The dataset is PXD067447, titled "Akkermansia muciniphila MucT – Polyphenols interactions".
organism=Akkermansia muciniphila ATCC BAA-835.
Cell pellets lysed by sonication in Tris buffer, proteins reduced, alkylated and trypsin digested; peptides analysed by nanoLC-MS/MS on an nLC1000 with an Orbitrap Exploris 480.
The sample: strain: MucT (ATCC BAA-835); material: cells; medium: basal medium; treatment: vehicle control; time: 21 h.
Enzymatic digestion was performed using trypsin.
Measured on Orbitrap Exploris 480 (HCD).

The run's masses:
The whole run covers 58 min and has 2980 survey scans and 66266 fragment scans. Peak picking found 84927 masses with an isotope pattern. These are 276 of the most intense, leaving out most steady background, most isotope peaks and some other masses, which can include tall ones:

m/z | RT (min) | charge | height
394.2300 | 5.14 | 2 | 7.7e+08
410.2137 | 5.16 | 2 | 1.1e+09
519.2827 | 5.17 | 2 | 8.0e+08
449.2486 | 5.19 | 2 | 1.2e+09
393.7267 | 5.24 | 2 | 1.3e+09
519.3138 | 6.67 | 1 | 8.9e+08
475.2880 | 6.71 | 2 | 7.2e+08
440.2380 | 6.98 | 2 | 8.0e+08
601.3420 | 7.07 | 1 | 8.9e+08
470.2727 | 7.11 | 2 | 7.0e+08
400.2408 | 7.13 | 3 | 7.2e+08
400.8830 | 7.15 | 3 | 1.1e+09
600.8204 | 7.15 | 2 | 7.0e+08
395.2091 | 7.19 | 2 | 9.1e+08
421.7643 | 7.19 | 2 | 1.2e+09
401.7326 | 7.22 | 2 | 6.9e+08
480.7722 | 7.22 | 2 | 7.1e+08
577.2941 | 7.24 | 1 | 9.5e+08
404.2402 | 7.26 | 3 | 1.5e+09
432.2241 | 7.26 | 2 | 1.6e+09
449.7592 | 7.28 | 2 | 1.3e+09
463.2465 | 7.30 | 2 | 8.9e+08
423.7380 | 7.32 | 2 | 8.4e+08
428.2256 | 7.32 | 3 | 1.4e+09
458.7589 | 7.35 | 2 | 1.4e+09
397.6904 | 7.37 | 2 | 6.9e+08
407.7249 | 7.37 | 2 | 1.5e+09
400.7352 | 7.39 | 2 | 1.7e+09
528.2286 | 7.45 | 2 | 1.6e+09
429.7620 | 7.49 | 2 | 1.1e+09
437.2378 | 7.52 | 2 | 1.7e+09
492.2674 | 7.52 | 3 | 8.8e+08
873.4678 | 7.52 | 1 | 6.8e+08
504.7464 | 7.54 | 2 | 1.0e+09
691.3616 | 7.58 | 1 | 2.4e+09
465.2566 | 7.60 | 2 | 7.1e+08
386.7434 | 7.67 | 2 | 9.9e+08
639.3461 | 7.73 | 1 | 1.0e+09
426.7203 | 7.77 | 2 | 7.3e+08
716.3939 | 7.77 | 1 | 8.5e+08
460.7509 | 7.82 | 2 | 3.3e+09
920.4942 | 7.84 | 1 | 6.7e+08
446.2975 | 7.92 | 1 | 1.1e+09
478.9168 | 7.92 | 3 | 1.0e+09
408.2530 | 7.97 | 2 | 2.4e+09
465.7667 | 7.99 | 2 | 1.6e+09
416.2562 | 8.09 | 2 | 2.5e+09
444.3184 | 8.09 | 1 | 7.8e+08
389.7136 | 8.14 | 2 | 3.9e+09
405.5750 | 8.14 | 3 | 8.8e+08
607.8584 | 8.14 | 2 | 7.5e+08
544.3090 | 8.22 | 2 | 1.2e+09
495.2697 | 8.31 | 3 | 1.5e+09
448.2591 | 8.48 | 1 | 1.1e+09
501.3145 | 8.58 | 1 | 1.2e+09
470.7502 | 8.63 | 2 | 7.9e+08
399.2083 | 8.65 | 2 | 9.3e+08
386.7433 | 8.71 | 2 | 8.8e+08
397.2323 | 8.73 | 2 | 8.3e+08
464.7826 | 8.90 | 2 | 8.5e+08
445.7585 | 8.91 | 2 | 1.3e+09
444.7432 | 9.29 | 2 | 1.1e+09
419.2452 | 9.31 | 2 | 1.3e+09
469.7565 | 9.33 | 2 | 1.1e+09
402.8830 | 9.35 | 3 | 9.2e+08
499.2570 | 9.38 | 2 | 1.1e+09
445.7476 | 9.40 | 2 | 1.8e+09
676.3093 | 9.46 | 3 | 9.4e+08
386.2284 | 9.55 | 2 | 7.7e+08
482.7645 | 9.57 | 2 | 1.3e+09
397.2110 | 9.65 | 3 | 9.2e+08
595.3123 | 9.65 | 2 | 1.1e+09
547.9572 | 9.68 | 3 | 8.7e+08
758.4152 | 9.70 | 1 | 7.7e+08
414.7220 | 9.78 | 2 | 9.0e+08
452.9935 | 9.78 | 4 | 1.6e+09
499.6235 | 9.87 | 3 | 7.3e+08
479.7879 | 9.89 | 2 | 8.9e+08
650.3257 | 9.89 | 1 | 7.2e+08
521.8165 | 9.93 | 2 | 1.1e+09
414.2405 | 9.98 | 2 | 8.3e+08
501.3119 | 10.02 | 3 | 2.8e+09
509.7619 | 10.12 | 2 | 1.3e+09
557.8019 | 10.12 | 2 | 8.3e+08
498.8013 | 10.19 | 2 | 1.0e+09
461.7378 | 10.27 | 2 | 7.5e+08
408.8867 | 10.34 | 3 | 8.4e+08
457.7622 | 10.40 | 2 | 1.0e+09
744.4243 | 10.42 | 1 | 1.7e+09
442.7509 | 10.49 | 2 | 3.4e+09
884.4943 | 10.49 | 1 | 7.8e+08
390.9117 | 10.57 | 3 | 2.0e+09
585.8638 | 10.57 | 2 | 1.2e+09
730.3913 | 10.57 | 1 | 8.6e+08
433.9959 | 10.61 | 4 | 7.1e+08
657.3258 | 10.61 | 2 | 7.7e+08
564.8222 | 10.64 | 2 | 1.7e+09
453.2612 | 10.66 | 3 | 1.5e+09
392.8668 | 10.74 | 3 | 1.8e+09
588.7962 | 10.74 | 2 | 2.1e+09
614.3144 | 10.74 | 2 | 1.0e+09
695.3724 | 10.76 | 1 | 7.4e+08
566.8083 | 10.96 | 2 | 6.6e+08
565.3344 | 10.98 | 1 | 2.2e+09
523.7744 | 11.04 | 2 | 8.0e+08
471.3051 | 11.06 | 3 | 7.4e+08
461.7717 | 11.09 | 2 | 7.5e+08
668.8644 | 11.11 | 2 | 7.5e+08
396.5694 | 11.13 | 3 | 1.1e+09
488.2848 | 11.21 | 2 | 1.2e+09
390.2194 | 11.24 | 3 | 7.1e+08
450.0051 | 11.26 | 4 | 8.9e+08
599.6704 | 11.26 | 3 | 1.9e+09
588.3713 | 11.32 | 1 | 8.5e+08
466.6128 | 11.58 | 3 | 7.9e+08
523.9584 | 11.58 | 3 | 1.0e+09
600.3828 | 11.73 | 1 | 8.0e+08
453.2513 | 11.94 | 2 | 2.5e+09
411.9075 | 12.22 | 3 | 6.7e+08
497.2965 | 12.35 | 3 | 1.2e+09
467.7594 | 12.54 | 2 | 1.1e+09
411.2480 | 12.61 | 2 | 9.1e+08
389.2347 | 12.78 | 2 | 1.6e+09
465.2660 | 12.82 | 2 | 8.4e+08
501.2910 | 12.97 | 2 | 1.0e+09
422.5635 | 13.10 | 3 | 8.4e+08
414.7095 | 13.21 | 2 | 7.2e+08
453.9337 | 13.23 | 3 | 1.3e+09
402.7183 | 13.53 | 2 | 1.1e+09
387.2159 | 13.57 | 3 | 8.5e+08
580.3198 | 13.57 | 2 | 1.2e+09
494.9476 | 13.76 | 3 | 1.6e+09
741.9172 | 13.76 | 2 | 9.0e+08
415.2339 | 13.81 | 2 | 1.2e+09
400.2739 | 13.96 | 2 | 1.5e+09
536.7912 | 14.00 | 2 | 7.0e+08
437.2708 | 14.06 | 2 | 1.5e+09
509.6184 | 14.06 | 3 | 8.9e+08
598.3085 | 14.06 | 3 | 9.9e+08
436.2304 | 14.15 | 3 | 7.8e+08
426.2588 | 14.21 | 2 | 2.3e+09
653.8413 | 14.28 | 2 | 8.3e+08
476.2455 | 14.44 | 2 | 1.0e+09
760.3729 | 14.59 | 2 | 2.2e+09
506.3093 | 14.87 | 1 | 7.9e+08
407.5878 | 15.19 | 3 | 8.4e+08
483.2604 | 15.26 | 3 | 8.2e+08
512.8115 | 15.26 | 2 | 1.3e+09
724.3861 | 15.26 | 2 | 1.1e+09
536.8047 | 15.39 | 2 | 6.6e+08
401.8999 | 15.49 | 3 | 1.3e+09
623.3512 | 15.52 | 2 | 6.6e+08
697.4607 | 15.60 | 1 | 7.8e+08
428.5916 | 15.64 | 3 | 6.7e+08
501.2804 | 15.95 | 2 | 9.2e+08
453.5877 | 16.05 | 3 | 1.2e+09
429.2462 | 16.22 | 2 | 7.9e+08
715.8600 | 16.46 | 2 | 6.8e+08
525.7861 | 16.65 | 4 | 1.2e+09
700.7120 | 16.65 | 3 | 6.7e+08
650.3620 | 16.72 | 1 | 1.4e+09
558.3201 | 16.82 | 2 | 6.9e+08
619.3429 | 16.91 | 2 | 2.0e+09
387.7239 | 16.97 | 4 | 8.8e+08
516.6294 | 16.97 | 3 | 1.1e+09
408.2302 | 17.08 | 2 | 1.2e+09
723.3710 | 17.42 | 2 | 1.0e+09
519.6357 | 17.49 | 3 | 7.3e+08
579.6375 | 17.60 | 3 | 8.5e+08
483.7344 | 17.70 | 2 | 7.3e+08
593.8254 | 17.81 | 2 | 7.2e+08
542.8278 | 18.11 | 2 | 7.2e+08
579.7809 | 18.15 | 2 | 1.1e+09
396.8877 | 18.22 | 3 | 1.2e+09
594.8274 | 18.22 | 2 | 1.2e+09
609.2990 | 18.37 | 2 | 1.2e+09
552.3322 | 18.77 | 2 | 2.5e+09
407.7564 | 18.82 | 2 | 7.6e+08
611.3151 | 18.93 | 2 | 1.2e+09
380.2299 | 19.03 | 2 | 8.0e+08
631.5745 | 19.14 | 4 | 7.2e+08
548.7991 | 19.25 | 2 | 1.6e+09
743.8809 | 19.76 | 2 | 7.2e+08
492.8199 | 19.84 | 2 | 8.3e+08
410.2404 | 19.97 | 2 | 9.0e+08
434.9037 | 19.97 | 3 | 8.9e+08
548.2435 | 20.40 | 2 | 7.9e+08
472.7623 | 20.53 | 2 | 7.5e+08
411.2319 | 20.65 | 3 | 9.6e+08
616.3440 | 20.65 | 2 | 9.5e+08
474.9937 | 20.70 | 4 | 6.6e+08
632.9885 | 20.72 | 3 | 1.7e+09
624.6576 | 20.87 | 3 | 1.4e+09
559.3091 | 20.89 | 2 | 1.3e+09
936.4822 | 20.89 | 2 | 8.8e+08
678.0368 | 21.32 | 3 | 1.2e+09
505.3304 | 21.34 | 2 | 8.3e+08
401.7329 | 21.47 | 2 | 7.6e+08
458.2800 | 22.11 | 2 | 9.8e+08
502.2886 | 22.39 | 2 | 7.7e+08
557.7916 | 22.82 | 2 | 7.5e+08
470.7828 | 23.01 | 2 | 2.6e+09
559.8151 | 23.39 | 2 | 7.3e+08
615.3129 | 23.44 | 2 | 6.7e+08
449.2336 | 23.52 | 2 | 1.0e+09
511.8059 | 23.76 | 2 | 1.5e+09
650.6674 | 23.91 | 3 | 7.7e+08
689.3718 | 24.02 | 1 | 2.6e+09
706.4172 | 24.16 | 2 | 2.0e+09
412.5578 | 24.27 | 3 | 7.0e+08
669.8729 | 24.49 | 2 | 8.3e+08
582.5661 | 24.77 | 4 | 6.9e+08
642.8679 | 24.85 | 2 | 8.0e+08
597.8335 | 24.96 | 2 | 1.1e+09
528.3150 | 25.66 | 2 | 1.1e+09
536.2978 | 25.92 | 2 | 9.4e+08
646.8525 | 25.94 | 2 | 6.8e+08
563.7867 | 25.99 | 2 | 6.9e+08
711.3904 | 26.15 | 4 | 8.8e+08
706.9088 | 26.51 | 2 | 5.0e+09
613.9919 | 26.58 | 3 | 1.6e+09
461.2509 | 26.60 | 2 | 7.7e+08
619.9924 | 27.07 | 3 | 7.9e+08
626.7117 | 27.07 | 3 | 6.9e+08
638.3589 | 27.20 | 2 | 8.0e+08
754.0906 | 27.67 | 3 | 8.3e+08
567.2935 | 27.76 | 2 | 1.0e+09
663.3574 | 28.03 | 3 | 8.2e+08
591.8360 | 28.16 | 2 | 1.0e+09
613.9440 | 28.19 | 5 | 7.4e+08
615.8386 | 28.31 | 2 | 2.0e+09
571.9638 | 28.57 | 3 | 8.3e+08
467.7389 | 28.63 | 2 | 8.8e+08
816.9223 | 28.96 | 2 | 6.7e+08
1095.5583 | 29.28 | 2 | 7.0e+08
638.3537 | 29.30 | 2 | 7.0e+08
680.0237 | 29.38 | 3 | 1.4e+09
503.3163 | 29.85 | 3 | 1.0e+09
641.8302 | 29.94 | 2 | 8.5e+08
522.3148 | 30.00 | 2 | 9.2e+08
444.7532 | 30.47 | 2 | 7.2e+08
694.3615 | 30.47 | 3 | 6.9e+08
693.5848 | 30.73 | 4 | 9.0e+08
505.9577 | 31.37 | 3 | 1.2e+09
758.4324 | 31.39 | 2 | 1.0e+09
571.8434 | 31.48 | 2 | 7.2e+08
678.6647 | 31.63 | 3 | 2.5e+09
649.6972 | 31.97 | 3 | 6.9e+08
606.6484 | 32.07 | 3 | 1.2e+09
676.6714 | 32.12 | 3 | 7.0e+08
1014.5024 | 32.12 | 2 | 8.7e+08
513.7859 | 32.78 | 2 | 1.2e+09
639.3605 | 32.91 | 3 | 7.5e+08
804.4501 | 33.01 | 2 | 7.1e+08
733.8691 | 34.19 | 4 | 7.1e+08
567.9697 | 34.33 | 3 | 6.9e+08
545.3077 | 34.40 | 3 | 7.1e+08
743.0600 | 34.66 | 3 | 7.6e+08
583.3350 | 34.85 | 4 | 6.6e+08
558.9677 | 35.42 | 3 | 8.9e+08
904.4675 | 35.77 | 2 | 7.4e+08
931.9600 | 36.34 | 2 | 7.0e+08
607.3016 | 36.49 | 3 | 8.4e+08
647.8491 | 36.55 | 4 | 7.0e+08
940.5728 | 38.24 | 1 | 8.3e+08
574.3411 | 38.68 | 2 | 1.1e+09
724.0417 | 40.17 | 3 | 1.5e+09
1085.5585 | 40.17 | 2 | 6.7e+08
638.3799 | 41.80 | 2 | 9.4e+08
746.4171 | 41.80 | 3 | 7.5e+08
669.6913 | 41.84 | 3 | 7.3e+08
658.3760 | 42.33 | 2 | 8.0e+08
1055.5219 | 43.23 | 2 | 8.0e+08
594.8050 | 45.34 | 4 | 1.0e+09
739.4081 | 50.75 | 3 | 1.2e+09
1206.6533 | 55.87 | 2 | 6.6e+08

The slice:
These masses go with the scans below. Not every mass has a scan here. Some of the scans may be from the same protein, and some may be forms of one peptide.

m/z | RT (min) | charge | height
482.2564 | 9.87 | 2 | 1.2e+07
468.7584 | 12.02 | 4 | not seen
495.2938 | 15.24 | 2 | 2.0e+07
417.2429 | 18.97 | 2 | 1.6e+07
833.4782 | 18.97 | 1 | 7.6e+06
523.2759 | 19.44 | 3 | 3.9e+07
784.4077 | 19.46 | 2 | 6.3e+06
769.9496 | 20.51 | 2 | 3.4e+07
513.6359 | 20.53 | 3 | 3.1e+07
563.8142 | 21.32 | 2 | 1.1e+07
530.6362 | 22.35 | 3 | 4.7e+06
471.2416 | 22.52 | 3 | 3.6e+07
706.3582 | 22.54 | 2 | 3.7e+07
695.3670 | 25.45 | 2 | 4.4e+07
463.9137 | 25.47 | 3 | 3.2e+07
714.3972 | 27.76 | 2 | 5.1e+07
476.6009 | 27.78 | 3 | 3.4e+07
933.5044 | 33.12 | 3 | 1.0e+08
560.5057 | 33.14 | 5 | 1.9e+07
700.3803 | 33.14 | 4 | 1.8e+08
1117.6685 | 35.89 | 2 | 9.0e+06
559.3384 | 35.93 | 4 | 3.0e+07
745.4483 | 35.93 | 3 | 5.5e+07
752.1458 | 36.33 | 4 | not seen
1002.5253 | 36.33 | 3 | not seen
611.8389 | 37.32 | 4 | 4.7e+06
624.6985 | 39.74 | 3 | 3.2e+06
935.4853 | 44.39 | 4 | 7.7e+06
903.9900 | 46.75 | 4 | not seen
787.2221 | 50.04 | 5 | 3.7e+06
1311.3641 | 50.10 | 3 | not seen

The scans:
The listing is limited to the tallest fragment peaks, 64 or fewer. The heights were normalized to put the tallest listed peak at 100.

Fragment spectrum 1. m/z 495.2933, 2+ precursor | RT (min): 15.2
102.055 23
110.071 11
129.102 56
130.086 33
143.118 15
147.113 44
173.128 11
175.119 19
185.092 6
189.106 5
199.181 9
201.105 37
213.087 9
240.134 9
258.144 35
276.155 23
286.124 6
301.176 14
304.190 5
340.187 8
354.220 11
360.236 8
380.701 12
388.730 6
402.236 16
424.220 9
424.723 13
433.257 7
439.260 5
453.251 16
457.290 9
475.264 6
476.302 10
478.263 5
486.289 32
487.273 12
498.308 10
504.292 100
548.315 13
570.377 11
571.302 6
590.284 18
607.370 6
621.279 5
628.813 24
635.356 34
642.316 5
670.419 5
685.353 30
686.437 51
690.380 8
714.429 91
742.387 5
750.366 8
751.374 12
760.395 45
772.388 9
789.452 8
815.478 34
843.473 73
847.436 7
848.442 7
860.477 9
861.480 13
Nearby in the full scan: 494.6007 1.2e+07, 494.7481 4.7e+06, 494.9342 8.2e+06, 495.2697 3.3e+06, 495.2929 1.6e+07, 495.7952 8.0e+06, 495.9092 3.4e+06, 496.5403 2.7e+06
Possible sequences:
* RYLAPLEK (firm, 99%)
From: Sel1 domain protein repeat-containing protein (Amuc_2163, B2UPU2)
Fragment annotation: imm E (102.055), y1-18 (129.102), y1-17 (130.086), y1 (147.113), y2-18 (258.144), y2 (276.155), b5^2 (301.176), internal PLE (340.187), b3 (433.257), y4 (486.289), b4 (504.292), y6 (670.419), a6 (686.437), b6 (714.429), a7 (815.478), b7 (843.473)

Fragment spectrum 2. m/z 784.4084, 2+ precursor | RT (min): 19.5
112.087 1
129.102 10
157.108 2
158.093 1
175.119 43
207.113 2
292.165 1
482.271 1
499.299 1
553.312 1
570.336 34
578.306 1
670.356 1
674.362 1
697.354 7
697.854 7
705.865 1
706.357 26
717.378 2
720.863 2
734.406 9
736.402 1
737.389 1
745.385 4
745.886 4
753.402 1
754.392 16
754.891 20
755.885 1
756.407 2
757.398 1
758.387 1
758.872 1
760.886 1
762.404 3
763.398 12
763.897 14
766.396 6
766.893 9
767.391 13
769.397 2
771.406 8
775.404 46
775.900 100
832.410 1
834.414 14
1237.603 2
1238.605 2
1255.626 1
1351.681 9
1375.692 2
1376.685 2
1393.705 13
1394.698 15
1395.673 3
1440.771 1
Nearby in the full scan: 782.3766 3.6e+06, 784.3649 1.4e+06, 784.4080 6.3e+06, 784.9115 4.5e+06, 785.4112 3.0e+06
Possible sequences:
* SFSGLRADQFQRR (good, 90%)
From: Histidinol dehydrogenase (Amuc_1714, B2UMH6)
Fragment annotation: imm R-17 (112.087), y1-18 (157.108), y1-17 (158.093), y1 (175.119), a2 (207.113), b12^2 (697.354), b12^2 iso1 (697.854), y5-17 (717.378), y5 (734.406), parent-18^2 (775.404), parent-17^2 (775.900), y6-17 (832.410), b8 (834.414), b11 (1237.603), b11 iso1 (1238.605), b12-18 (1375.692), b12-17 (1376.685), b12 (1393.705), b12 iso1 (1394.698)

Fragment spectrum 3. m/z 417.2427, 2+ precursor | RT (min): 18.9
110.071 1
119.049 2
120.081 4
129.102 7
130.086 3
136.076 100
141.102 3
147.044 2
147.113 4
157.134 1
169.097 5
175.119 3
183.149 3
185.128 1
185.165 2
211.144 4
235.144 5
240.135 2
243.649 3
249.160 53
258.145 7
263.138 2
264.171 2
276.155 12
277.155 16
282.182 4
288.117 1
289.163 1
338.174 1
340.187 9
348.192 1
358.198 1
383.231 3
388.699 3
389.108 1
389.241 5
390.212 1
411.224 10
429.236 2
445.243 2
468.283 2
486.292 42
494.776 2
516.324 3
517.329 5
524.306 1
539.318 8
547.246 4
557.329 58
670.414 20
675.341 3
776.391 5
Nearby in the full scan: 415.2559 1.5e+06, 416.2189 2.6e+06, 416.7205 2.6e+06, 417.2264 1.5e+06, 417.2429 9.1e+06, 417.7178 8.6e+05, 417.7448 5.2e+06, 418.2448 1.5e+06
Against scan 1, this peptide measures about 156.10 Da lighter. The peaks in common include scan 1's y1, y2, y4 and y6. Shifted by that mass: that scan's b3 to 277.155 (b2 here), b4 to 348.192 (b3 here).
Possible sequences:
* YLAPLEK (firm, 99%)
From: Sel1 domain protein repeat-containing protein (Amuc_2163, B2UPU2)
Fragment annotation: y1-18 (129.102), y1-17 (130.086), imm Y (136.076), internal AP-28 (141.102), y1 (147.113), internal LA-28 (157.134), internal AP (169.097), internal PL-28 (183.149), internal LA (185.128), internal PL (211.144), y4^2 (243.649), a2 (249.160), y2-18 (258.145), y2 (276.155), b2 (277.155), internal LAP (282.182), internal PLE (340.187), b3 (348.192), y3 (389.241), internal APLE (411.224), b4 (445.243), y4-18 (468.283), y4 (486.292), y5-18 (539.318), y5 (557.329), y6 (670.414)

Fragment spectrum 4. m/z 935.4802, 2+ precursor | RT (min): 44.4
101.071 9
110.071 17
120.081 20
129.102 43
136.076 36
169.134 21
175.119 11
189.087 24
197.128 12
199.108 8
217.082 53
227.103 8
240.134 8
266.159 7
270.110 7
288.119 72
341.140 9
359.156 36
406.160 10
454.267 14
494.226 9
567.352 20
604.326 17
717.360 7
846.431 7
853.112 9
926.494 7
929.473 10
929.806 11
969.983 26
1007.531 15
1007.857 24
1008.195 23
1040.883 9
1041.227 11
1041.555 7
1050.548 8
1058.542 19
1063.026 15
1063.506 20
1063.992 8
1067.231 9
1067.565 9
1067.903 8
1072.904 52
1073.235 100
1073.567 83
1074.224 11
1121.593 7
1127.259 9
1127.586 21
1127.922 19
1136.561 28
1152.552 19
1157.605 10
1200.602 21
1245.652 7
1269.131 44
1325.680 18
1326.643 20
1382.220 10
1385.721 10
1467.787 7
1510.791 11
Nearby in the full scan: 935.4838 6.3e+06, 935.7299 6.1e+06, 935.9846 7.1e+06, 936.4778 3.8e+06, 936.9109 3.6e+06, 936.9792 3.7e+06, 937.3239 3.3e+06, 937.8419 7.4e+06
Possible sequences: none found

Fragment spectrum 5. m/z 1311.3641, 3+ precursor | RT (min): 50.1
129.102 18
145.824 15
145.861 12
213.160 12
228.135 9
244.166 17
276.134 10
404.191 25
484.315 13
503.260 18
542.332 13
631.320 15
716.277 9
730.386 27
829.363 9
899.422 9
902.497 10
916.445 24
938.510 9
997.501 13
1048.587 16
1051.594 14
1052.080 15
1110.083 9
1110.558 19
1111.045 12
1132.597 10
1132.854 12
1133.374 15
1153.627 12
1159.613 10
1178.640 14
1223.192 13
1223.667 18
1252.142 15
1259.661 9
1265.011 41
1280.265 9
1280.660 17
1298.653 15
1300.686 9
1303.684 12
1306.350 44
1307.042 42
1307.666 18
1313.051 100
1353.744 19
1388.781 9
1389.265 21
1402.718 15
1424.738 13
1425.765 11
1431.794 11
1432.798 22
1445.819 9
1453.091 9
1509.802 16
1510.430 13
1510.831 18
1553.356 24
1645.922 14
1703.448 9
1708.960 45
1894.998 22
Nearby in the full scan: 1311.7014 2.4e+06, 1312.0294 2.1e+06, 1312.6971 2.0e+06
Possible sequences:
* AASGDQDALSQLAFIKVDWLKENPANVIETLKQYR (tentative, 60%)
* something else (tentative, 40%)
From: Sel1 domain protein repeat-containing protein (Amuc_2163, B2UPU2), if the peptide is right
Fragment annotation: b8 (716.277), b9 (829.363), y17^2 (1051.594), y12 (1431.794)

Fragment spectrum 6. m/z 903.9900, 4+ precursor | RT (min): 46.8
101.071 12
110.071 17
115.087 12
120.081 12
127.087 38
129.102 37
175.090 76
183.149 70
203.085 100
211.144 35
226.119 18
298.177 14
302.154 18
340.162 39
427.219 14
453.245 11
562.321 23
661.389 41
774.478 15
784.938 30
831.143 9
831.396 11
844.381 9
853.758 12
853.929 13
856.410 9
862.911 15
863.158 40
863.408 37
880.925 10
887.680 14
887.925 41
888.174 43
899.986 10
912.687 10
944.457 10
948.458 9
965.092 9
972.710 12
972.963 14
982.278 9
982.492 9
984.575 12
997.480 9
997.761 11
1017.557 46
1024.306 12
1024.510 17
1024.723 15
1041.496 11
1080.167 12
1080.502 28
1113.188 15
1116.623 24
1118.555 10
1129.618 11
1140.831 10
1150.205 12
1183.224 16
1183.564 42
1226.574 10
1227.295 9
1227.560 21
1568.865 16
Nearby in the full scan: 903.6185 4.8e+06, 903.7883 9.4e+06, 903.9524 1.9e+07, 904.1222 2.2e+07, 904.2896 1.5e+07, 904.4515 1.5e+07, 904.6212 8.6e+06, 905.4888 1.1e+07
Possible sequences:
* KAASGDQDALSQLAFIKVDWLKENPANVIETLK (tentative, 60%)
* something else (tentative, 40%)
From: Sel1 domain protein repeat-containing protein (Amuc_2163, B2UPU2), if the peptide is right
Fragment annotation: imm Q (101.071), imm F (120.081), b3-18^2 (127.087), y1-18 (129.102), b9 (844.381), y9 (984.575)

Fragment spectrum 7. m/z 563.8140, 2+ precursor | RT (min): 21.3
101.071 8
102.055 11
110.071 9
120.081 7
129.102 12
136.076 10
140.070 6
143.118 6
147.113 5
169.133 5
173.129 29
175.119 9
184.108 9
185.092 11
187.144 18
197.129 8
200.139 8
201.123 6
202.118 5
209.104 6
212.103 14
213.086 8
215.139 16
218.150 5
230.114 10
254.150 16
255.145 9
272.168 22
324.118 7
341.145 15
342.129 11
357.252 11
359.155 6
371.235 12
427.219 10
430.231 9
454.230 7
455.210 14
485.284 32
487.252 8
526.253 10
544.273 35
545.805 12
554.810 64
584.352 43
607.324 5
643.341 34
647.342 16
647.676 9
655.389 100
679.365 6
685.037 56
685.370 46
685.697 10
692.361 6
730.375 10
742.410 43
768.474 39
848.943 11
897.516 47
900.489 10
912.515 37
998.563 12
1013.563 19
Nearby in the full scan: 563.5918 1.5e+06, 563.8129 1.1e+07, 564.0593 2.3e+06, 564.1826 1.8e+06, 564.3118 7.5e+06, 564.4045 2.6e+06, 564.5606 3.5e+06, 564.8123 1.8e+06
Possible sequences:
* QTEIAVNVPR (firm, 99%)
From: YicC family protein (Amuc_1488, B2UL37)
Fragment annotation: a1 (101.071), imm E (102.055), internal VP-28 (169.133), y1 (175.119), internal VP (197.129), a2 (202.118), b2-18 (212.103), b2-17 (213.086), b2 (230.114), y2-17 (255.145), b3-18 (341.145), b3-17 (342.129), b3 (359.155), b4-18 (454.230), b4-17 (455.210), y4 (485.284), b5-17 (526.253), parent-18^2 (554.810), y5 (584.352), y6 (655.389), y7 (768.474), y8 (897.516), y9 (998.563)

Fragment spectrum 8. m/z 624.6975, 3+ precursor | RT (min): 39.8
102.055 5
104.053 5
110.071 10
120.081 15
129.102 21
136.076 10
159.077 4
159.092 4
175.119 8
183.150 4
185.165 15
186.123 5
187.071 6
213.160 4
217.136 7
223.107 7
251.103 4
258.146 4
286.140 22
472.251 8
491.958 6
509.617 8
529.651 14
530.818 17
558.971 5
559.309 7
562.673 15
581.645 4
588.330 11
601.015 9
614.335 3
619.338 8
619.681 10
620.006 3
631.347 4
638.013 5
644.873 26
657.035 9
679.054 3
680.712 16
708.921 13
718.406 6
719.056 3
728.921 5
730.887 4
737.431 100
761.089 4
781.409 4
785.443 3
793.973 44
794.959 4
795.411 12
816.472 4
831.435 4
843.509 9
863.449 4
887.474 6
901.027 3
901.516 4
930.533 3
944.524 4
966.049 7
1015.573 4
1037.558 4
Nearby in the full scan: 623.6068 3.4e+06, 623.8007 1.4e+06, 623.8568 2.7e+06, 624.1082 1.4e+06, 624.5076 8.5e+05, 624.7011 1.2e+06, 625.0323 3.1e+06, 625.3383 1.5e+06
Possible sequences:
* ADVLGKLDVLEQFRLR (firm, 99%)
From: YicC family protein (Amuc_1488, B2UL37)
Fragment annotation: imm E (102.055), imm F (120.081), a2 (159.077), y1 (175.119), internal VL-28 (185.165), internal GK (186.123), b2 (187.071), internal VL (213.160), a3 (258.146), b3 (286.140), y13^3 (529.651), y8^2 (530.818), y14^3 (562.673), y9^2 (588.330), y15^3 (601.015), y10^2 (644.873), y11^2 (708.921), y12-17^2 (728.921), y12^2 (737.431), y13^2 (793.973), y14^2 (843.509), y15^2 (901.027), y7-17 (944.524)

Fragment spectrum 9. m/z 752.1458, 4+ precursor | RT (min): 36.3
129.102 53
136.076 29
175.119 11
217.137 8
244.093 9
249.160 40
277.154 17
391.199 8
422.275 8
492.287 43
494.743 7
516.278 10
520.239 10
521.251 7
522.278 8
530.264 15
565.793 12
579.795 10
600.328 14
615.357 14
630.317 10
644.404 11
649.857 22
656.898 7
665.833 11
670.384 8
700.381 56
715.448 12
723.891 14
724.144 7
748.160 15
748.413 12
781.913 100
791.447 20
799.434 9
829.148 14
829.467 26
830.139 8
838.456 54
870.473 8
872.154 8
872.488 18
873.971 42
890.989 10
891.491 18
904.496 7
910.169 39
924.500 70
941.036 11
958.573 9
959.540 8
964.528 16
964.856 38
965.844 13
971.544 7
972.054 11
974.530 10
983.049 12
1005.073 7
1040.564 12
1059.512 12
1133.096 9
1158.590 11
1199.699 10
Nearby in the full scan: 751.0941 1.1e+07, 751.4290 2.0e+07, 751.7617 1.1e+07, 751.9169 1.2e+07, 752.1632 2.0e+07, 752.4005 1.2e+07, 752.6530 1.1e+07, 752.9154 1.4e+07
Possible sequences:
* KLAEKGDMDAVTALYTVTDLPEAELRR (good, 90%)
From: Sel1 domain protein repeat-containing protein (Amuc_2163, B2UPU2)
Fragment annotation: imm Y (136.076), y1 (175.119), internal LY-28 (249.160), internal LY (277.154), y8^2 (492.287), b9^2 (494.743), b10-18^2 (521.251), b10^2 (530.264), b11^2 (579.795), y10^2 (600.328), b12^2 (630.317), y11^2 (649.857), b13^2 (665.833), y12^2 (700.381), y13^2 (781.913), y14^2 (838.456), y7 (870.473), y15^2 (873.971), y16^2 (924.500), b10 (1059.512), b11 (1158.590)

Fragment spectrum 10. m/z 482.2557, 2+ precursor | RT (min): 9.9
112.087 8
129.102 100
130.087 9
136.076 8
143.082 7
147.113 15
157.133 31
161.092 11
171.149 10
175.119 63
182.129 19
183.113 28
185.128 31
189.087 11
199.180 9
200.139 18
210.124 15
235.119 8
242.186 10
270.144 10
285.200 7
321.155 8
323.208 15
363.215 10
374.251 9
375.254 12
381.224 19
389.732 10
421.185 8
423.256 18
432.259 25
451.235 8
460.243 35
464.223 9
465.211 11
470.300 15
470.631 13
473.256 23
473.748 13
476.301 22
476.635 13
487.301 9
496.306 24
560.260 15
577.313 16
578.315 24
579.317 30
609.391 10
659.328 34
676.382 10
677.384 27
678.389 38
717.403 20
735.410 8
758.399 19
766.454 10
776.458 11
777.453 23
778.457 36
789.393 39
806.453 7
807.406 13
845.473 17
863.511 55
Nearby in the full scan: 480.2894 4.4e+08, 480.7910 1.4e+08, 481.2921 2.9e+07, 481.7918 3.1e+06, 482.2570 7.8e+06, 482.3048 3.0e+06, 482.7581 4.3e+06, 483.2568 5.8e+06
Possible sequences:
* TSVVRMDR (good, 90%)
From: Histidinol dehydrogenase (Amuc_1714, B2UMH6)
Fragment annotation: imm R-17 (112.087), a2 (161.092), y1 (175.119), b2 (189.087), b3-18 (270.144), y3 (421.185), parent-18^2 (473.256), parent-17^2 (473.748), y4-17 (560.260), y5-17 (659.328), y6-17 (758.399), b7 (789.393)

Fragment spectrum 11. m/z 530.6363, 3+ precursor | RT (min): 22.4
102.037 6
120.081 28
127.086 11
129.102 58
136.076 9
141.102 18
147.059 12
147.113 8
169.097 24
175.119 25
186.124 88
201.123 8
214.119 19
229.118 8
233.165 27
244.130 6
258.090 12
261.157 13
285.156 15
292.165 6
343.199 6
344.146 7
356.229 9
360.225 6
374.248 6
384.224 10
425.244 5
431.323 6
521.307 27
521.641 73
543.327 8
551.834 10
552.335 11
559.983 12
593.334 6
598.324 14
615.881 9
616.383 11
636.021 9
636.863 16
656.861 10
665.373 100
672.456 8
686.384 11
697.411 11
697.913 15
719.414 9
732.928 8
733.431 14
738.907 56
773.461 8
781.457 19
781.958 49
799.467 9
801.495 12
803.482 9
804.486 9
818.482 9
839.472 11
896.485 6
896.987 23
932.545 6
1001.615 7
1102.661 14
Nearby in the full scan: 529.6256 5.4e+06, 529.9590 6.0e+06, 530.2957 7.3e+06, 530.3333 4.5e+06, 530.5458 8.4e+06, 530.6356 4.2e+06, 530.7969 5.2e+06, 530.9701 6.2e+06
Possible sequences:
* IFGPGNRFVVEAKR (good, 90%)
From: Histidinol dehydrogenase (Amuc_1714, B2UMH6)
Fragment annotation: imm F (120.081), y1 (175.119), a2 (233.165), b2 (261.157), y3 (374.248), y11^2 (636.863), y12-17^2 (656.861), y12^2 (665.373), y13^2 (738.907)
Looks chimeric with: NVIDDPAYKTTVEQLKKR, charge 4, m/z 530.30; its peaks: b2 (214.119), y5 (672.456), y6 (801.495), y8 (1001.615), y9 (1102.661)

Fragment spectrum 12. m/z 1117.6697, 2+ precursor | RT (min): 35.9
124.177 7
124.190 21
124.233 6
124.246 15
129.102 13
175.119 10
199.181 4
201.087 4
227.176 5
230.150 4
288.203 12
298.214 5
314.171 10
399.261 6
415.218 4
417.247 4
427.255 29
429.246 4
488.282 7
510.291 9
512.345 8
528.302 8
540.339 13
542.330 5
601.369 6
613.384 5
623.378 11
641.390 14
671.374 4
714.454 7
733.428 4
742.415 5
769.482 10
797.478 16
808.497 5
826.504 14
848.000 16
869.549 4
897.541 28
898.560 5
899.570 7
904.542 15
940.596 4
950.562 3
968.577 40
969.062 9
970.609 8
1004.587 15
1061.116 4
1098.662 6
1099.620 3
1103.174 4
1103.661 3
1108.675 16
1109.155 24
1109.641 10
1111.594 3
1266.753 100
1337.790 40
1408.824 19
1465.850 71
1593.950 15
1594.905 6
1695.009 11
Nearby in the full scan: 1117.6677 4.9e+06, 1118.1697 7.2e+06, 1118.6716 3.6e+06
Possible sequences:
* LLAELTKGAAPAQAGKLLAELR (firm, 99%)
From: Sel1 domain protein repeat-containing protein (Amuc_2163, B2UPU2)
Fragment annotation: y1 (175.119), a2 (199.181), internal AE (201.087), b2 (227.176), internal TK (230.150), y2 (288.203), b3 (298.214), internal LAE (314.171), a4 (399.261), internal AELT (415.218), y3 (417.247), b4 (427.255), y4 (488.282), a5 (512.345), b5 (540.339), y5 (601.369), b6-18 (623.378), b6 (641.390), y6 (714.454), y15^2 (733.428), b7 (769.482), y16^2 (797.478), b8-18 (808.497), b8 (826.504), y17^2 (848.000), a9 (869.549), b9 (897.541), y8 (899.570), y18^2 (904.542), b10-18 (950.562), b10 (968.577), y19^2 (969.062), y9 (970.609), y20^2 (1004.587), y21^2 (1061.116), y10 (1098.662), parent-17^2 (1109.155), y12 (1266.753), y13 (1337.790), y14 (1408.824), y15 (1465.850), y16 (1593.950), y17 (1695.009)

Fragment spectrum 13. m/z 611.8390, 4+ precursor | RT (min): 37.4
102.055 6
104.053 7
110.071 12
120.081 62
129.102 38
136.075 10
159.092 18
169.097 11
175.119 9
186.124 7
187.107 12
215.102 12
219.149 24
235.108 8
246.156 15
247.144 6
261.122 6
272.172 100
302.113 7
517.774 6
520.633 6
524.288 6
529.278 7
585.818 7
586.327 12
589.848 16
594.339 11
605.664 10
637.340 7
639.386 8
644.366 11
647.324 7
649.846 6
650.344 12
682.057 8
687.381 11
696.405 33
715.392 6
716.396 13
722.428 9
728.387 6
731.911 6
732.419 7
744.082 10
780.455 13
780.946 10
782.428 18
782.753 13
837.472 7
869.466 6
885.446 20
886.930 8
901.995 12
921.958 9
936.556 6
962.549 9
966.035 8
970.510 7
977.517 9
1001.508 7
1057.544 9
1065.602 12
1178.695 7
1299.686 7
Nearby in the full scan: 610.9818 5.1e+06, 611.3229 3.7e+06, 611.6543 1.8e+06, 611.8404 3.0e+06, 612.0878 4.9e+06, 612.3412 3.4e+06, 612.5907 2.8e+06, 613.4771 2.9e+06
Possible sequences:
* VDWLKENPANVIETLKQYRK (firm, 99%)
From: Sel1 domain protein repeat-containing protein (Amuc_2163, B2UPU2)
Fragment annotation: imm E (102.055), y1-18 (129.102), imm Y (136.075), imm W (159.092), a2 (187.107), b2 (215.102), y13^3 (520.633), y9^2 (589.848), y4 (594.339), y10^2 (639.386), y16^3 (644.366), y17^3 (682.057), y11^2 (696.405), y5 (722.428), y12^2 (731.911), y12^2 iso1 (732.419), y18^3 (744.082), y13^2 (780.455), y19^3 (782.428), y14^2 (837.472), b7 (885.446), y15^2 (901.995), y7 (936.556), y16^2 (966.035), y8 (1065.602), y9 (1178.695)

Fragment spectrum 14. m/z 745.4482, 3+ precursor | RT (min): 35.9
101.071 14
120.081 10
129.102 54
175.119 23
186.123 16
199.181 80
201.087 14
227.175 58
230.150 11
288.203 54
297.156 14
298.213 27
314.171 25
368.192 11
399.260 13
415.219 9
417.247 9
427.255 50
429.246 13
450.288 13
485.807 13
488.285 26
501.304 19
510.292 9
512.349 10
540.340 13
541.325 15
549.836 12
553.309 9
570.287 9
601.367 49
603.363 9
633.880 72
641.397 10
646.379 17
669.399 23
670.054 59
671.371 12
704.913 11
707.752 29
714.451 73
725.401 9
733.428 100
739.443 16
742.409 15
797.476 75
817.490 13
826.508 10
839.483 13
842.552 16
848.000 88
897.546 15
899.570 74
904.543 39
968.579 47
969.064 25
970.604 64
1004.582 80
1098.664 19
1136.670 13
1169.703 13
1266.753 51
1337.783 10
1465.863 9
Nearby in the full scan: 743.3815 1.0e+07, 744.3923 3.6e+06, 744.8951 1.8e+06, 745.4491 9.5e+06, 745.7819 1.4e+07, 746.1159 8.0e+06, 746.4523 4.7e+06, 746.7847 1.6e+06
Same neutral mass as scan 12, at another charge and at about the same time. The peaks in common include that scan's y13, y15, y15^2, y16^2, y17^2, y18^2, y19^2 and y20^2.
Possible sequences:
* LLAELTKGAAPAQAGKLLAELR (firm, 99%)
From: Sel1 domain protein repeat-containing protein (Amuc_2163, B2UPU2)
Fragment annotation: imm Q (101.071), y1 (175.119), internal KG (186.123), a2 (199.181), internal AE (201.087), b2 (227.175), internal TK (230.150), y2 (288.203), internal PAQ (297.156), b3 (298.213), internal LAE (314.171), internal APAQ (368.192), a4 (399.260), internal AELT (415.219), y3 (417.247), b4 (427.255), y8^2 (450.288), y9^2 (485.807), y4 (488.285), a5 (512.349), b5 (540.340), y10-17^2 (541.325), y10^2 (549.836), internal PAQAGK (553.309), y5 (601.367), y12^2 (633.880), y19^3 (646.379), y13^2 (669.399), y20^3 (670.054), y14^2 (704.913), y21^3 (707.752), y6 (714.451), y15^2 (733.428), parent-18^3 (739.443), y16^2 (797.476), b17^2 (817.490), b8 (826.508), y17-17^2 (839.483), y7 (842.552), y17^2 (848.000), b9 (897.546), y8 (899.570), y18^2 (904.543), b10 (968.579), y19^2 (969.064), y9 (970.604), y20^2 (1004.582), y10 (1098.664), b12 (1136.670), y11 (1169.703), y12 (1266.753), y13 (1337.783), y15 (1465.863)

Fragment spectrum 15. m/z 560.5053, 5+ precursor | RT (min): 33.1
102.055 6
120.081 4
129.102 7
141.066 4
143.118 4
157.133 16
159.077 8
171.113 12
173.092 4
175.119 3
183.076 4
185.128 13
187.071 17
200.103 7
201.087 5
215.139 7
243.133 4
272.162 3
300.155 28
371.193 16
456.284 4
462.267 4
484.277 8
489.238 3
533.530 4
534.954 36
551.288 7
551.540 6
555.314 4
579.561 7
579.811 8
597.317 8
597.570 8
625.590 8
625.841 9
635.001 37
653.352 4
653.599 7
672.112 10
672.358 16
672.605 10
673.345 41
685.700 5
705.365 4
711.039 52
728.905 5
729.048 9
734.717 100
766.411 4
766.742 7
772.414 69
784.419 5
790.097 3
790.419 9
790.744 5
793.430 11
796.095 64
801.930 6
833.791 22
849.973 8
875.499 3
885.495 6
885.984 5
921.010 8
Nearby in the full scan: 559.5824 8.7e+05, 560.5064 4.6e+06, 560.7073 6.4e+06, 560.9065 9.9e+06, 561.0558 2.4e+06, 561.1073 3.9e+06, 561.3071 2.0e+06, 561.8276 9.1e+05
Possible sequences:
* IGELALALDGKDGRGWRDTAIQSLSR (good, 90%)
From: Sel1 domain protein repeat-containing protein (Amuc_2163, B2UPU2)
Fragment annotation: imm E (102.055), a2 (143.118), internal LA-28 (157.133), internal GE-28 (159.077), b2 (171.113), internal TA (173.092), y1 (175.119), internal LA (185.128), internal GE (187.071), internal EL-28 (215.139), internal EL (243.133), a3 (272.162), b3 (300.155), internal GELA (371.193), a5 (456.284), y4 (462.267), b5 (484.277), y14^3 (534.954), y17^3 (635.001), y18^3 (673.345), y19^3 (711.039), y20^3 (734.717), y21^3 (772.414), y22^3 (796.095), y14^2 (801.930), y23^3 (833.791), y8 (875.499)

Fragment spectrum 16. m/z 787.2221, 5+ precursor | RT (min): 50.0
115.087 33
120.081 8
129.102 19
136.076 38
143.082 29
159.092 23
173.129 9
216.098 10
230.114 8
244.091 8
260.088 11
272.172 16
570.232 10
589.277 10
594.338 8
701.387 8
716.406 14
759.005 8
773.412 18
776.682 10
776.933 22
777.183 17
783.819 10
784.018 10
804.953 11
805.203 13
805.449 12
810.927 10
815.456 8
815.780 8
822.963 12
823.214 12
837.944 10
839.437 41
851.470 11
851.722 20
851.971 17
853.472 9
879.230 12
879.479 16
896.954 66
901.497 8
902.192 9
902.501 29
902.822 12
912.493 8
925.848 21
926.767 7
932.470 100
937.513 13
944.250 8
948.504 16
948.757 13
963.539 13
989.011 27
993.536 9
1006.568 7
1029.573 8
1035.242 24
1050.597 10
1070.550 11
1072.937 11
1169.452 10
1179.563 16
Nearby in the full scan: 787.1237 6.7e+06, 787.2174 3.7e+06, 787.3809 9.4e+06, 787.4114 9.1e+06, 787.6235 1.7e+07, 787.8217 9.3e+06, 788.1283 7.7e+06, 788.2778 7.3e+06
Possible sequences:
* AASGDQDALSQLAFIKVDWLKENPANVIETLKQYR (good, 90%)
From: Sel1 domain protein repeat-containing protein (Amuc_2163, B2UPU2)
Fragment annotation: a2 (115.087), imm F (120.081), imm Y (136.076), b2 (143.082), imm W (159.092), internal ASG (216.098), b3 (230.114), internal SGD (260.088), y4 (594.338), y17^3 (701.387), y12^2 (716.406), parent-17^5 (783.819), parent-17^5 iso1 (784.018), y20^3 (815.456), y14^2 (837.944), y23^3 (925.848), y7 (937.513), y24^3 (963.539), y26^3 (1035.242), y8 (1050.597), y27^3 (1072.937)

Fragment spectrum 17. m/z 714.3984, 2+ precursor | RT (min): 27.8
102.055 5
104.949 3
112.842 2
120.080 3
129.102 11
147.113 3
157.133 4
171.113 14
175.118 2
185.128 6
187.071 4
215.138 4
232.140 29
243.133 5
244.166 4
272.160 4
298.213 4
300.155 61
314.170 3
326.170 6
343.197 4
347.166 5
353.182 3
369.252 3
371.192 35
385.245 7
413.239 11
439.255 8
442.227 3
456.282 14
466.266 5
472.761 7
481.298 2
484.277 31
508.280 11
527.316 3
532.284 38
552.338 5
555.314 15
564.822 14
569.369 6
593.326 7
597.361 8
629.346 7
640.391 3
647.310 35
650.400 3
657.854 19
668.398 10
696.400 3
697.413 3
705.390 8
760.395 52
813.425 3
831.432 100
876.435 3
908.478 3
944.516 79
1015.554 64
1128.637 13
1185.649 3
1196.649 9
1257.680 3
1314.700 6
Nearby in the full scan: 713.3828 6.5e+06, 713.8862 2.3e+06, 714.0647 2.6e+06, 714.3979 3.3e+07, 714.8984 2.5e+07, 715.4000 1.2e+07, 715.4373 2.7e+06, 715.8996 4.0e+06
Compared with scan 15, this peptide measures about 1370.71 Da lighter. Recurring here: scan 15's b2, b3, b5 and y1.
Possible sequences:
* IGELALALDGKDGR (firm, 99%)
From: Sel1 domain protein repeat-containing protein (Amuc_2163, B2UPU2)
Fragment annotation: imm E (102.055), internal LA-28 (157.133), b2 (171.113), y1 (175.118), internal LA (185.128), internal GE (187.071), internal EL-28 (215.138), y2 (232.140), internal EL (243.133), a3 (272.160), internal LAL (298.213), b3 (300.155), internal ELA (314.170), y3 (347.166), internal LALA (369.252), internal GELA (371.192), a4 (385.245), b4 (413.239), a5 (456.282), b5-18 (466.266), y9^2 (472.761), b5 (484.277), y10^2 (508.280), y5 (532.284), y11^2 (564.822), a6 (569.369), b6 (597.361), y12^2 (629.346), y6 (647.310), y13^2 (657.854), b7 (668.398), parent-18^2 (705.390), y7 (760.395), y8-18 (813.425), y8 (831.432), y9 (944.516), y10 (1015.554), y11 (1128.637), b12 (1196.649), y12 (1257.680), y13 (1314.700)

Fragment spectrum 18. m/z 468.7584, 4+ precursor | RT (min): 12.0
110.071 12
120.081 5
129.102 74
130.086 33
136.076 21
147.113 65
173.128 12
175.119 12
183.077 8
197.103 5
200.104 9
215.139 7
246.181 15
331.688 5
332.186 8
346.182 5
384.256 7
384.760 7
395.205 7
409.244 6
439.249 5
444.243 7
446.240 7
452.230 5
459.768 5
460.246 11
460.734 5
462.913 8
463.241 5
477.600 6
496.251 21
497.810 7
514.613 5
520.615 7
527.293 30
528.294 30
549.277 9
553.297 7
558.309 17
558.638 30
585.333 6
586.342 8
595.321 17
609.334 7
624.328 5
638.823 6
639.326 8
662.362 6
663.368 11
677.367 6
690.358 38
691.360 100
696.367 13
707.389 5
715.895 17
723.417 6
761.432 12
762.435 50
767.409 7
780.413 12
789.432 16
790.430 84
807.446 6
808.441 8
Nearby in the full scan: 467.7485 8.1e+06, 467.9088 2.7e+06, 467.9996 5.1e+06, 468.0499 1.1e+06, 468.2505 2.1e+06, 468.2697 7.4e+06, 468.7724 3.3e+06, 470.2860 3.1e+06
Possible sequences: unknown

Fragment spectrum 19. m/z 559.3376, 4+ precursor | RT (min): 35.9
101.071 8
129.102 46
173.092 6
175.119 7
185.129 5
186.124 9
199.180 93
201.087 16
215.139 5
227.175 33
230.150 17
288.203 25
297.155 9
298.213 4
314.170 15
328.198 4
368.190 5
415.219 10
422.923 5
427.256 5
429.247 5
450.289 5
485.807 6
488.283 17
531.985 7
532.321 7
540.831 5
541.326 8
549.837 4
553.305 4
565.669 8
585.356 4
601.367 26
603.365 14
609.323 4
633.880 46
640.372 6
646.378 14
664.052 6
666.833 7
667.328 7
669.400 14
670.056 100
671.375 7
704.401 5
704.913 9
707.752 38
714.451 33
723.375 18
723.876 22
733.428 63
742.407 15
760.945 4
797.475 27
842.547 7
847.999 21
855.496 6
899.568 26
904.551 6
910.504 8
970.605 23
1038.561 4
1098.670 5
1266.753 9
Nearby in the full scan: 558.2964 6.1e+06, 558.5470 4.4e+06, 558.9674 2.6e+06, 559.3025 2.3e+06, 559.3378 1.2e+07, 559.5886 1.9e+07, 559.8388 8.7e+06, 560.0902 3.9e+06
The same neutral mass as scan 14, at another charge and at about the same time. The peaks in common include scan 14's y13^2, y14^2, y15^2, y16^2, y17^2, y19^3, y20^3 and y21^3.
Possible sequences:
* LLAELTKGAAPAQAGKLLAELR (firm, 99%)
From: Sel1 domain protein repeat-containing protein (Amuc_2163, B2UPU2)
Fragment annotation: imm Q (101.071), internal AE-28 (173.092), y1 (175.119), internal LA (185.129), internal KG (186.124), a2 (199.180), internal AE (201.087), internal LT (215.139), b2 (227.175), internal TK (230.150), y2 (288.203), internal PAQ (297.155), b3 (298.213), internal LAE (314.170), internal KGAA (328.198), internal APAQ (368.190), internal AELT (415.219), y12^3 (422.923), b4 (427.256), y8^2 (450.289), y9^2 (485.807), y4 (488.283), y16^3 (531.985), y16^3 iso1 (532.321), y10-18^2 (540.831), y10-17^2 (541.326), y10^2 (549.837), y17^3 (565.669), y11^2 (585.356), y5 (601.367), y18^3 (603.365), y12^2 (633.880), y19^3 (646.378), y13^2 (669.400), y20^3 (670.056), y14^2 (704.913), y21^3 (707.752), y6 (714.451), y15^2 (733.428), b16^2 (760.945), y16^2 (797.475), y7 (842.547), y17^2 (847.999), y8 (899.568), y9 (970.605), y10 (1098.670), y12 (1266.753)

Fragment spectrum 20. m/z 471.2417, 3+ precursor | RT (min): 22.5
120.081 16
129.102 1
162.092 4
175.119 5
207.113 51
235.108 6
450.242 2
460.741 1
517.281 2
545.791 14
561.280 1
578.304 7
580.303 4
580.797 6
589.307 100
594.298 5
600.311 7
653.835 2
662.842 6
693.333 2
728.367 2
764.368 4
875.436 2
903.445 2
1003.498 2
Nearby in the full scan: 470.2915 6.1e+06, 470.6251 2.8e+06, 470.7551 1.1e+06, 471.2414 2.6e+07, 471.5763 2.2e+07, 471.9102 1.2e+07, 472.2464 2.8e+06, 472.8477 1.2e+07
Possible sequences:
* SFSGLRADQFQR (firm, 99%)
From: Histidinol dehydrogenase (Amuc_1714, B2UMH6)
Fragment annotation: imm F (120.081), y1 (175.119), a2 (207.113), b2 (235.108), y3 (450.242), y7^2 (460.741), y8^2 (517.281), y9^2 (545.791), y4-17 (561.280), y4 (578.304), y10-18^2 (580.303), y10-17^2 (580.797), y10^2 (589.307), y11-18^2 (653.835), y11^2 (662.842), y5 (693.333), y6 (764.368), y7-17 (903.445)

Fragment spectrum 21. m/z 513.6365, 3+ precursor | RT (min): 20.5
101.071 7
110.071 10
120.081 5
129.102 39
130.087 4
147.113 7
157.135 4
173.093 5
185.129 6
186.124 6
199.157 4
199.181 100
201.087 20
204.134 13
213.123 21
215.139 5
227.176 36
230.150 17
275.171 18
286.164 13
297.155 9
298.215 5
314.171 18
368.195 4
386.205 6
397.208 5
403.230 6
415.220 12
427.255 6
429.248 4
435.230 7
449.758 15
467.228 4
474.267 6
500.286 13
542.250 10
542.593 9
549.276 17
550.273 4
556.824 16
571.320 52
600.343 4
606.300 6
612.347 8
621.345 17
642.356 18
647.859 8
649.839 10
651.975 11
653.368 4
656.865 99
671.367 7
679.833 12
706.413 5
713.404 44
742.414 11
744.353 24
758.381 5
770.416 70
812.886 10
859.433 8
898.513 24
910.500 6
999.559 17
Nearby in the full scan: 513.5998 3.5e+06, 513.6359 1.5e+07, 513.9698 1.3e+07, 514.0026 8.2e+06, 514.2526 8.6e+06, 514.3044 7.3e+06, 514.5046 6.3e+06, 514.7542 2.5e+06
Against scan 19, this peptide measures about 695.43 Da lighter. Recurring here: scan 19's b2, b3 and b4. Shifted by that mass: that scan's y7 to 147.113 (y1 here), y8 to 204.134 (y2 here), y9 to 275.171 (y3 here), y10 to 403.230 (y4 here), y12 to 571.320 (y6 here).
Possible sequences:
* LLAELTKGAAPAQAGK (firm, 99%)
From: Sel1 domain protein repeat-containing protein (Amuc_2163, B2UPU2)
Fragment annotation: imm Q (101.071), y1-18 (129.102), y1-17 (130.087), y1 (147.113), internal LA-28 (157.135), internal AE-28 (173.093), internal LA (185.129), y2-18 (186.124), a2 (199.181), internal AE (201.087), y2 (204.134), internal LT (215.139), b2 (227.176), internal TK (230.150), y3 (275.171), y6^2 (286.164), internal PAQ (297.155), b3 (298.215), internal LAE (314.171), internal APAQ (368.195), y4-17 (386.205), y4 (403.230), internal AELT (415.220), b4 (427.255), y10^2 (449.758), y5 (474.267), y11^2 (500.286), y12^2 (556.824), y6 (571.320), y13-18^2 (612.347), y13^2 (621.345), y7 (642.356), y14-18^2 (647.859), y14^2 (656.865), y9 (770.416), y10 (898.513), y11 (999.559)

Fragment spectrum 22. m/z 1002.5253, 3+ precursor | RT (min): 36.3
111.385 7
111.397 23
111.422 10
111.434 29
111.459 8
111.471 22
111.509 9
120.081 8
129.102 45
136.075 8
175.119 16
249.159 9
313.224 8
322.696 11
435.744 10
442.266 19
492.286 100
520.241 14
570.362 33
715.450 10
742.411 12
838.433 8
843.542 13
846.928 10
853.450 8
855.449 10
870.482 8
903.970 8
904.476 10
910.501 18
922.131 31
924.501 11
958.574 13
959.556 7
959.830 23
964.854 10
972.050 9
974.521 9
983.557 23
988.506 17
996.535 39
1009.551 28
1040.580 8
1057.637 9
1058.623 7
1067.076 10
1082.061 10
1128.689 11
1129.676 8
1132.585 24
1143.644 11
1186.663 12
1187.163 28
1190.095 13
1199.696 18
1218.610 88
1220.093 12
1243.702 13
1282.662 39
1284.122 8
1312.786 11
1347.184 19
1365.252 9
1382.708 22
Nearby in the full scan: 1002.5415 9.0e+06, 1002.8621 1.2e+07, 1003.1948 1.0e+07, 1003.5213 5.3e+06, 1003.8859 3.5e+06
The same neutral mass as scan 9, at another charge and at about the same time. Recurring here: scan 9's y1, y7, y8^2 and y16^2.
Possible sequences:
* KLAEKGDMDAVTALYTVTDLPEAELRR (firm, 99%)
From: Sel1 domain protein repeat-containing protein (Amuc_2163, B2UPU2)
Fragment annotation: imm Y (136.075), y1 (175.119), b3 (313.224), y5^2 (322.696), y7^2 (435.744), b4 (442.266), y8^2 (492.286), b5 (570.362), b7 (742.411), y7-17 (853.450), b8-18 (855.449), y7 (870.482), b17^2 (903.970), b17^2 iso1 (904.476), y25^3 (922.131), y16^2 (924.501), y26^3 (959.830), y8 (983.557), y18^2 (1009.551), y20^2 (1132.585), y21^2 (1190.095), y22^2 (1218.610), y23^2 (1282.662), y24^2 (1347.184), y25^2 (1382.708)

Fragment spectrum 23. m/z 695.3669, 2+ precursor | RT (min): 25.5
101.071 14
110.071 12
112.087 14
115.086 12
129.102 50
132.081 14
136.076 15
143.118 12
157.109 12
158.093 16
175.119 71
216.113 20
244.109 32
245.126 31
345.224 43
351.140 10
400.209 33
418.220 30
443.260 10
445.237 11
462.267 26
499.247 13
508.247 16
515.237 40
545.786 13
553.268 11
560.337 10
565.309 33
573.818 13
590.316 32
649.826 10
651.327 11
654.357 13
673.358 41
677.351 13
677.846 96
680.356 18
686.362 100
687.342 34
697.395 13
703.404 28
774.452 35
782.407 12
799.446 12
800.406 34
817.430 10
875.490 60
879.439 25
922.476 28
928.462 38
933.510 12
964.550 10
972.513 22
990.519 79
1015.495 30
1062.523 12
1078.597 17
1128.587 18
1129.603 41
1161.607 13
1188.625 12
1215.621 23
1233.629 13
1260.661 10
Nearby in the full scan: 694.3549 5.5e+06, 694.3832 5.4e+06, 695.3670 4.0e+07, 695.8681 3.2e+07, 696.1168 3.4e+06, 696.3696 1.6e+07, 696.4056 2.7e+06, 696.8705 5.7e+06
Against scan 15, the neutral mass is about 1408.77 Da lighter. The peaks in common include scan 15's y1, y4 and y8.
Possible sequences:
* GWRDTAIQSLSR (firm, 99%)
From: Sel1 domain protein repeat-containing protein (Amuc_2163, B2UPU2)
Fragment annotation: imm Q (101.071), imm R-17 (112.087), y1-18 (157.109), y1-17 (158.093), y1 (175.119), a2 (216.113), b2 (244.109), y2-17 (245.126), b3 (400.209), y4-17 (445.237), y4 (462.267), b9-18^2 (499.247), b9^2 (508.247), b4 (515.237), y10-17^2 (565.309), y10^2 (573.818), y5 (590.316), parent-18^2 (686.362), y6 (703.404), y7 (774.452), b7-18 (782.407), b7 (800.406), y8 (875.490), b8 (928.462), y9-18 (972.513), y9 (990.519), b9 (1015.495), b10 (1128.587), y10-17 (1129.603), b11 (1215.621)

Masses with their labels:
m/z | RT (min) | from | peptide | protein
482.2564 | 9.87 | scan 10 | TSVVRMDR | Histidinol dehydrogenase (B2UMH6)
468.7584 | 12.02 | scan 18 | unknown | -
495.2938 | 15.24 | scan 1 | RYLAPLEK | Sel1 domain protein repeat-containing protein (B2UPU2)
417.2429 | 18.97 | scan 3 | YLAPLEK | Sel1 domain protein repeat-containing protein (B2UPU2)
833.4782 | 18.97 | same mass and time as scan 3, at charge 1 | YLAPLEK | Sel1 domain protein repeat-containing protein (B2UPU2)
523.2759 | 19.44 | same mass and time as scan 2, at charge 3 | SFSGLRADQFQRR | Histidinol dehydrogenase (B2UMH6)
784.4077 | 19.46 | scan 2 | SFSGLRADQFQRR | Histidinol dehydrogenase (B2UMH6)
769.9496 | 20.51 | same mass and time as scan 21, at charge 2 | LLAELTKGAAPAQAGK | Sel1 domain protein repeat-containing protein (B2UPU2)
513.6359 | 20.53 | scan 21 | LLAELTKGAAPAQAGK | Sel1 domain protein repeat-containing protein (B2UPU2)
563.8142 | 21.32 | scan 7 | QTEIAVNVPR | YicC family protein (B2UL37)
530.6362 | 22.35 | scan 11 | IFGPGNRFVVEAKR | Histidinol dehydrogenase (B2UMH6)
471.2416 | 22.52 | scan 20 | SFSGLRADQFQR | Histidinol dehydrogenase (B2UMH6)
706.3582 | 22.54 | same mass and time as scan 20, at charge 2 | SFSGLRADQFQR | Histidinol dehydrogenase (B2UMH6)
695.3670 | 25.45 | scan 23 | GWRDTAIQSLSR | Sel1 domain protein repeat-containing protein (B2UPU2)
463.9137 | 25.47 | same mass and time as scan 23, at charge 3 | GWRDTAIQSLSR | Sel1 domain protein repeat-containing protein (B2UPU2)
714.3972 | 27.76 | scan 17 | IGELALALDGKDGR | Sel1 domain protein repeat-containing protein (B2UPU2)
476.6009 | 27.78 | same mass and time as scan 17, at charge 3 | IGELALALDGKDGR | Sel1 domain protein repeat-containing protein (B2UPU2)
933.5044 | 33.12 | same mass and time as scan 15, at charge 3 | IGELALALDGKDGRGWRDTAIQSLSR | Sel1 domain protein repeat-containing protein (B2UPU2)
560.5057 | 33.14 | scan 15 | IGELALALDGKDGRGWRDTAIQSLSR | Sel1 domain protein repeat-containing protein (B2UPU2)
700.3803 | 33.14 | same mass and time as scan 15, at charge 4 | IGELALALDGKDGRGWRDTAIQSLSR | Sel1 domain protein repeat-containing protein (B2UPU2)
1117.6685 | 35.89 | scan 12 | LLAELTKGAAPAQAGKLLAELR | Sel1 domain protein repeat-containing protein (B2UPU2)
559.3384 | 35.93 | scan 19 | LLAELTKGAAPAQAGKLLAELR | Sel1 domain protein repeat-containing protein (B2UPU2)
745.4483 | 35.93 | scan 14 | LLAELTKGAAPAQAGKLLAELR | Sel1 domain protein repeat-containing protein (B2UPU2)
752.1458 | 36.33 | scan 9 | KLAEKGDMDAVTALYTVTDLPEAELRR | Sel1 domain protein repeat-containing protein (B2UPU2)
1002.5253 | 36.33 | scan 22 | KLAEKGDMDAVTALYTVTDLPEAELRR | Sel1 domain protein repeat-containing protein (B2UPU2)
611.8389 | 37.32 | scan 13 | VDWLKENPANVIETLKQYRK | Sel1 domain protein repeat-containing protein (B2UPU2)
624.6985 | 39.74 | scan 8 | ADVLGKLDVLEQFRLR | YicC family protein (B2UL37)
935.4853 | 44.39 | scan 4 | unknown | -
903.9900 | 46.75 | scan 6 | KAASGDQDALSQLAFIKVDWLKENPANVIETLK (uncertain) | Sel1 domain protein repeat-containing protein (B2UPU2), if the peptide is right
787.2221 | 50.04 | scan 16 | AASGDQDALSQLAFIKVDWLKENPANVIETLKQYR | Sel1 domain protein repeat-containing protein (B2UPU2)
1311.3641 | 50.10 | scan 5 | AASGDQDALSQLAFIKVDWLKENPANVIETLKQYR (uncertain) | Sel1 domain protein repeat-containing protein (B2UPU2), if the peptide is right

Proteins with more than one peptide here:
- Scans 1, 3, 9, 12, 13, 14, 15, 16, 17, 19, 21, 22 and 23: 10 peptides of Sel1 domain protein repeat-containing protein (Amuc_2163, B2UPU2). These scans cover residues 141-174, 176-211, 221-246 and 258-279 of its 920 residues. Scans 5 and 6 may belong here too.
- Scans 2, 10, 11 and 20: 4 peptides of Histidinol dehydrogenase (Amuc_1714, B2UMH6). These scans cover residues 208-221 and 377-397 of its 432 residues.
- Scans 7 and 8: 2 peptides of YicC family protein (Amuc_1488, B2UL37). These scans cover residues 30-39 and 156-171 of its 291 residues.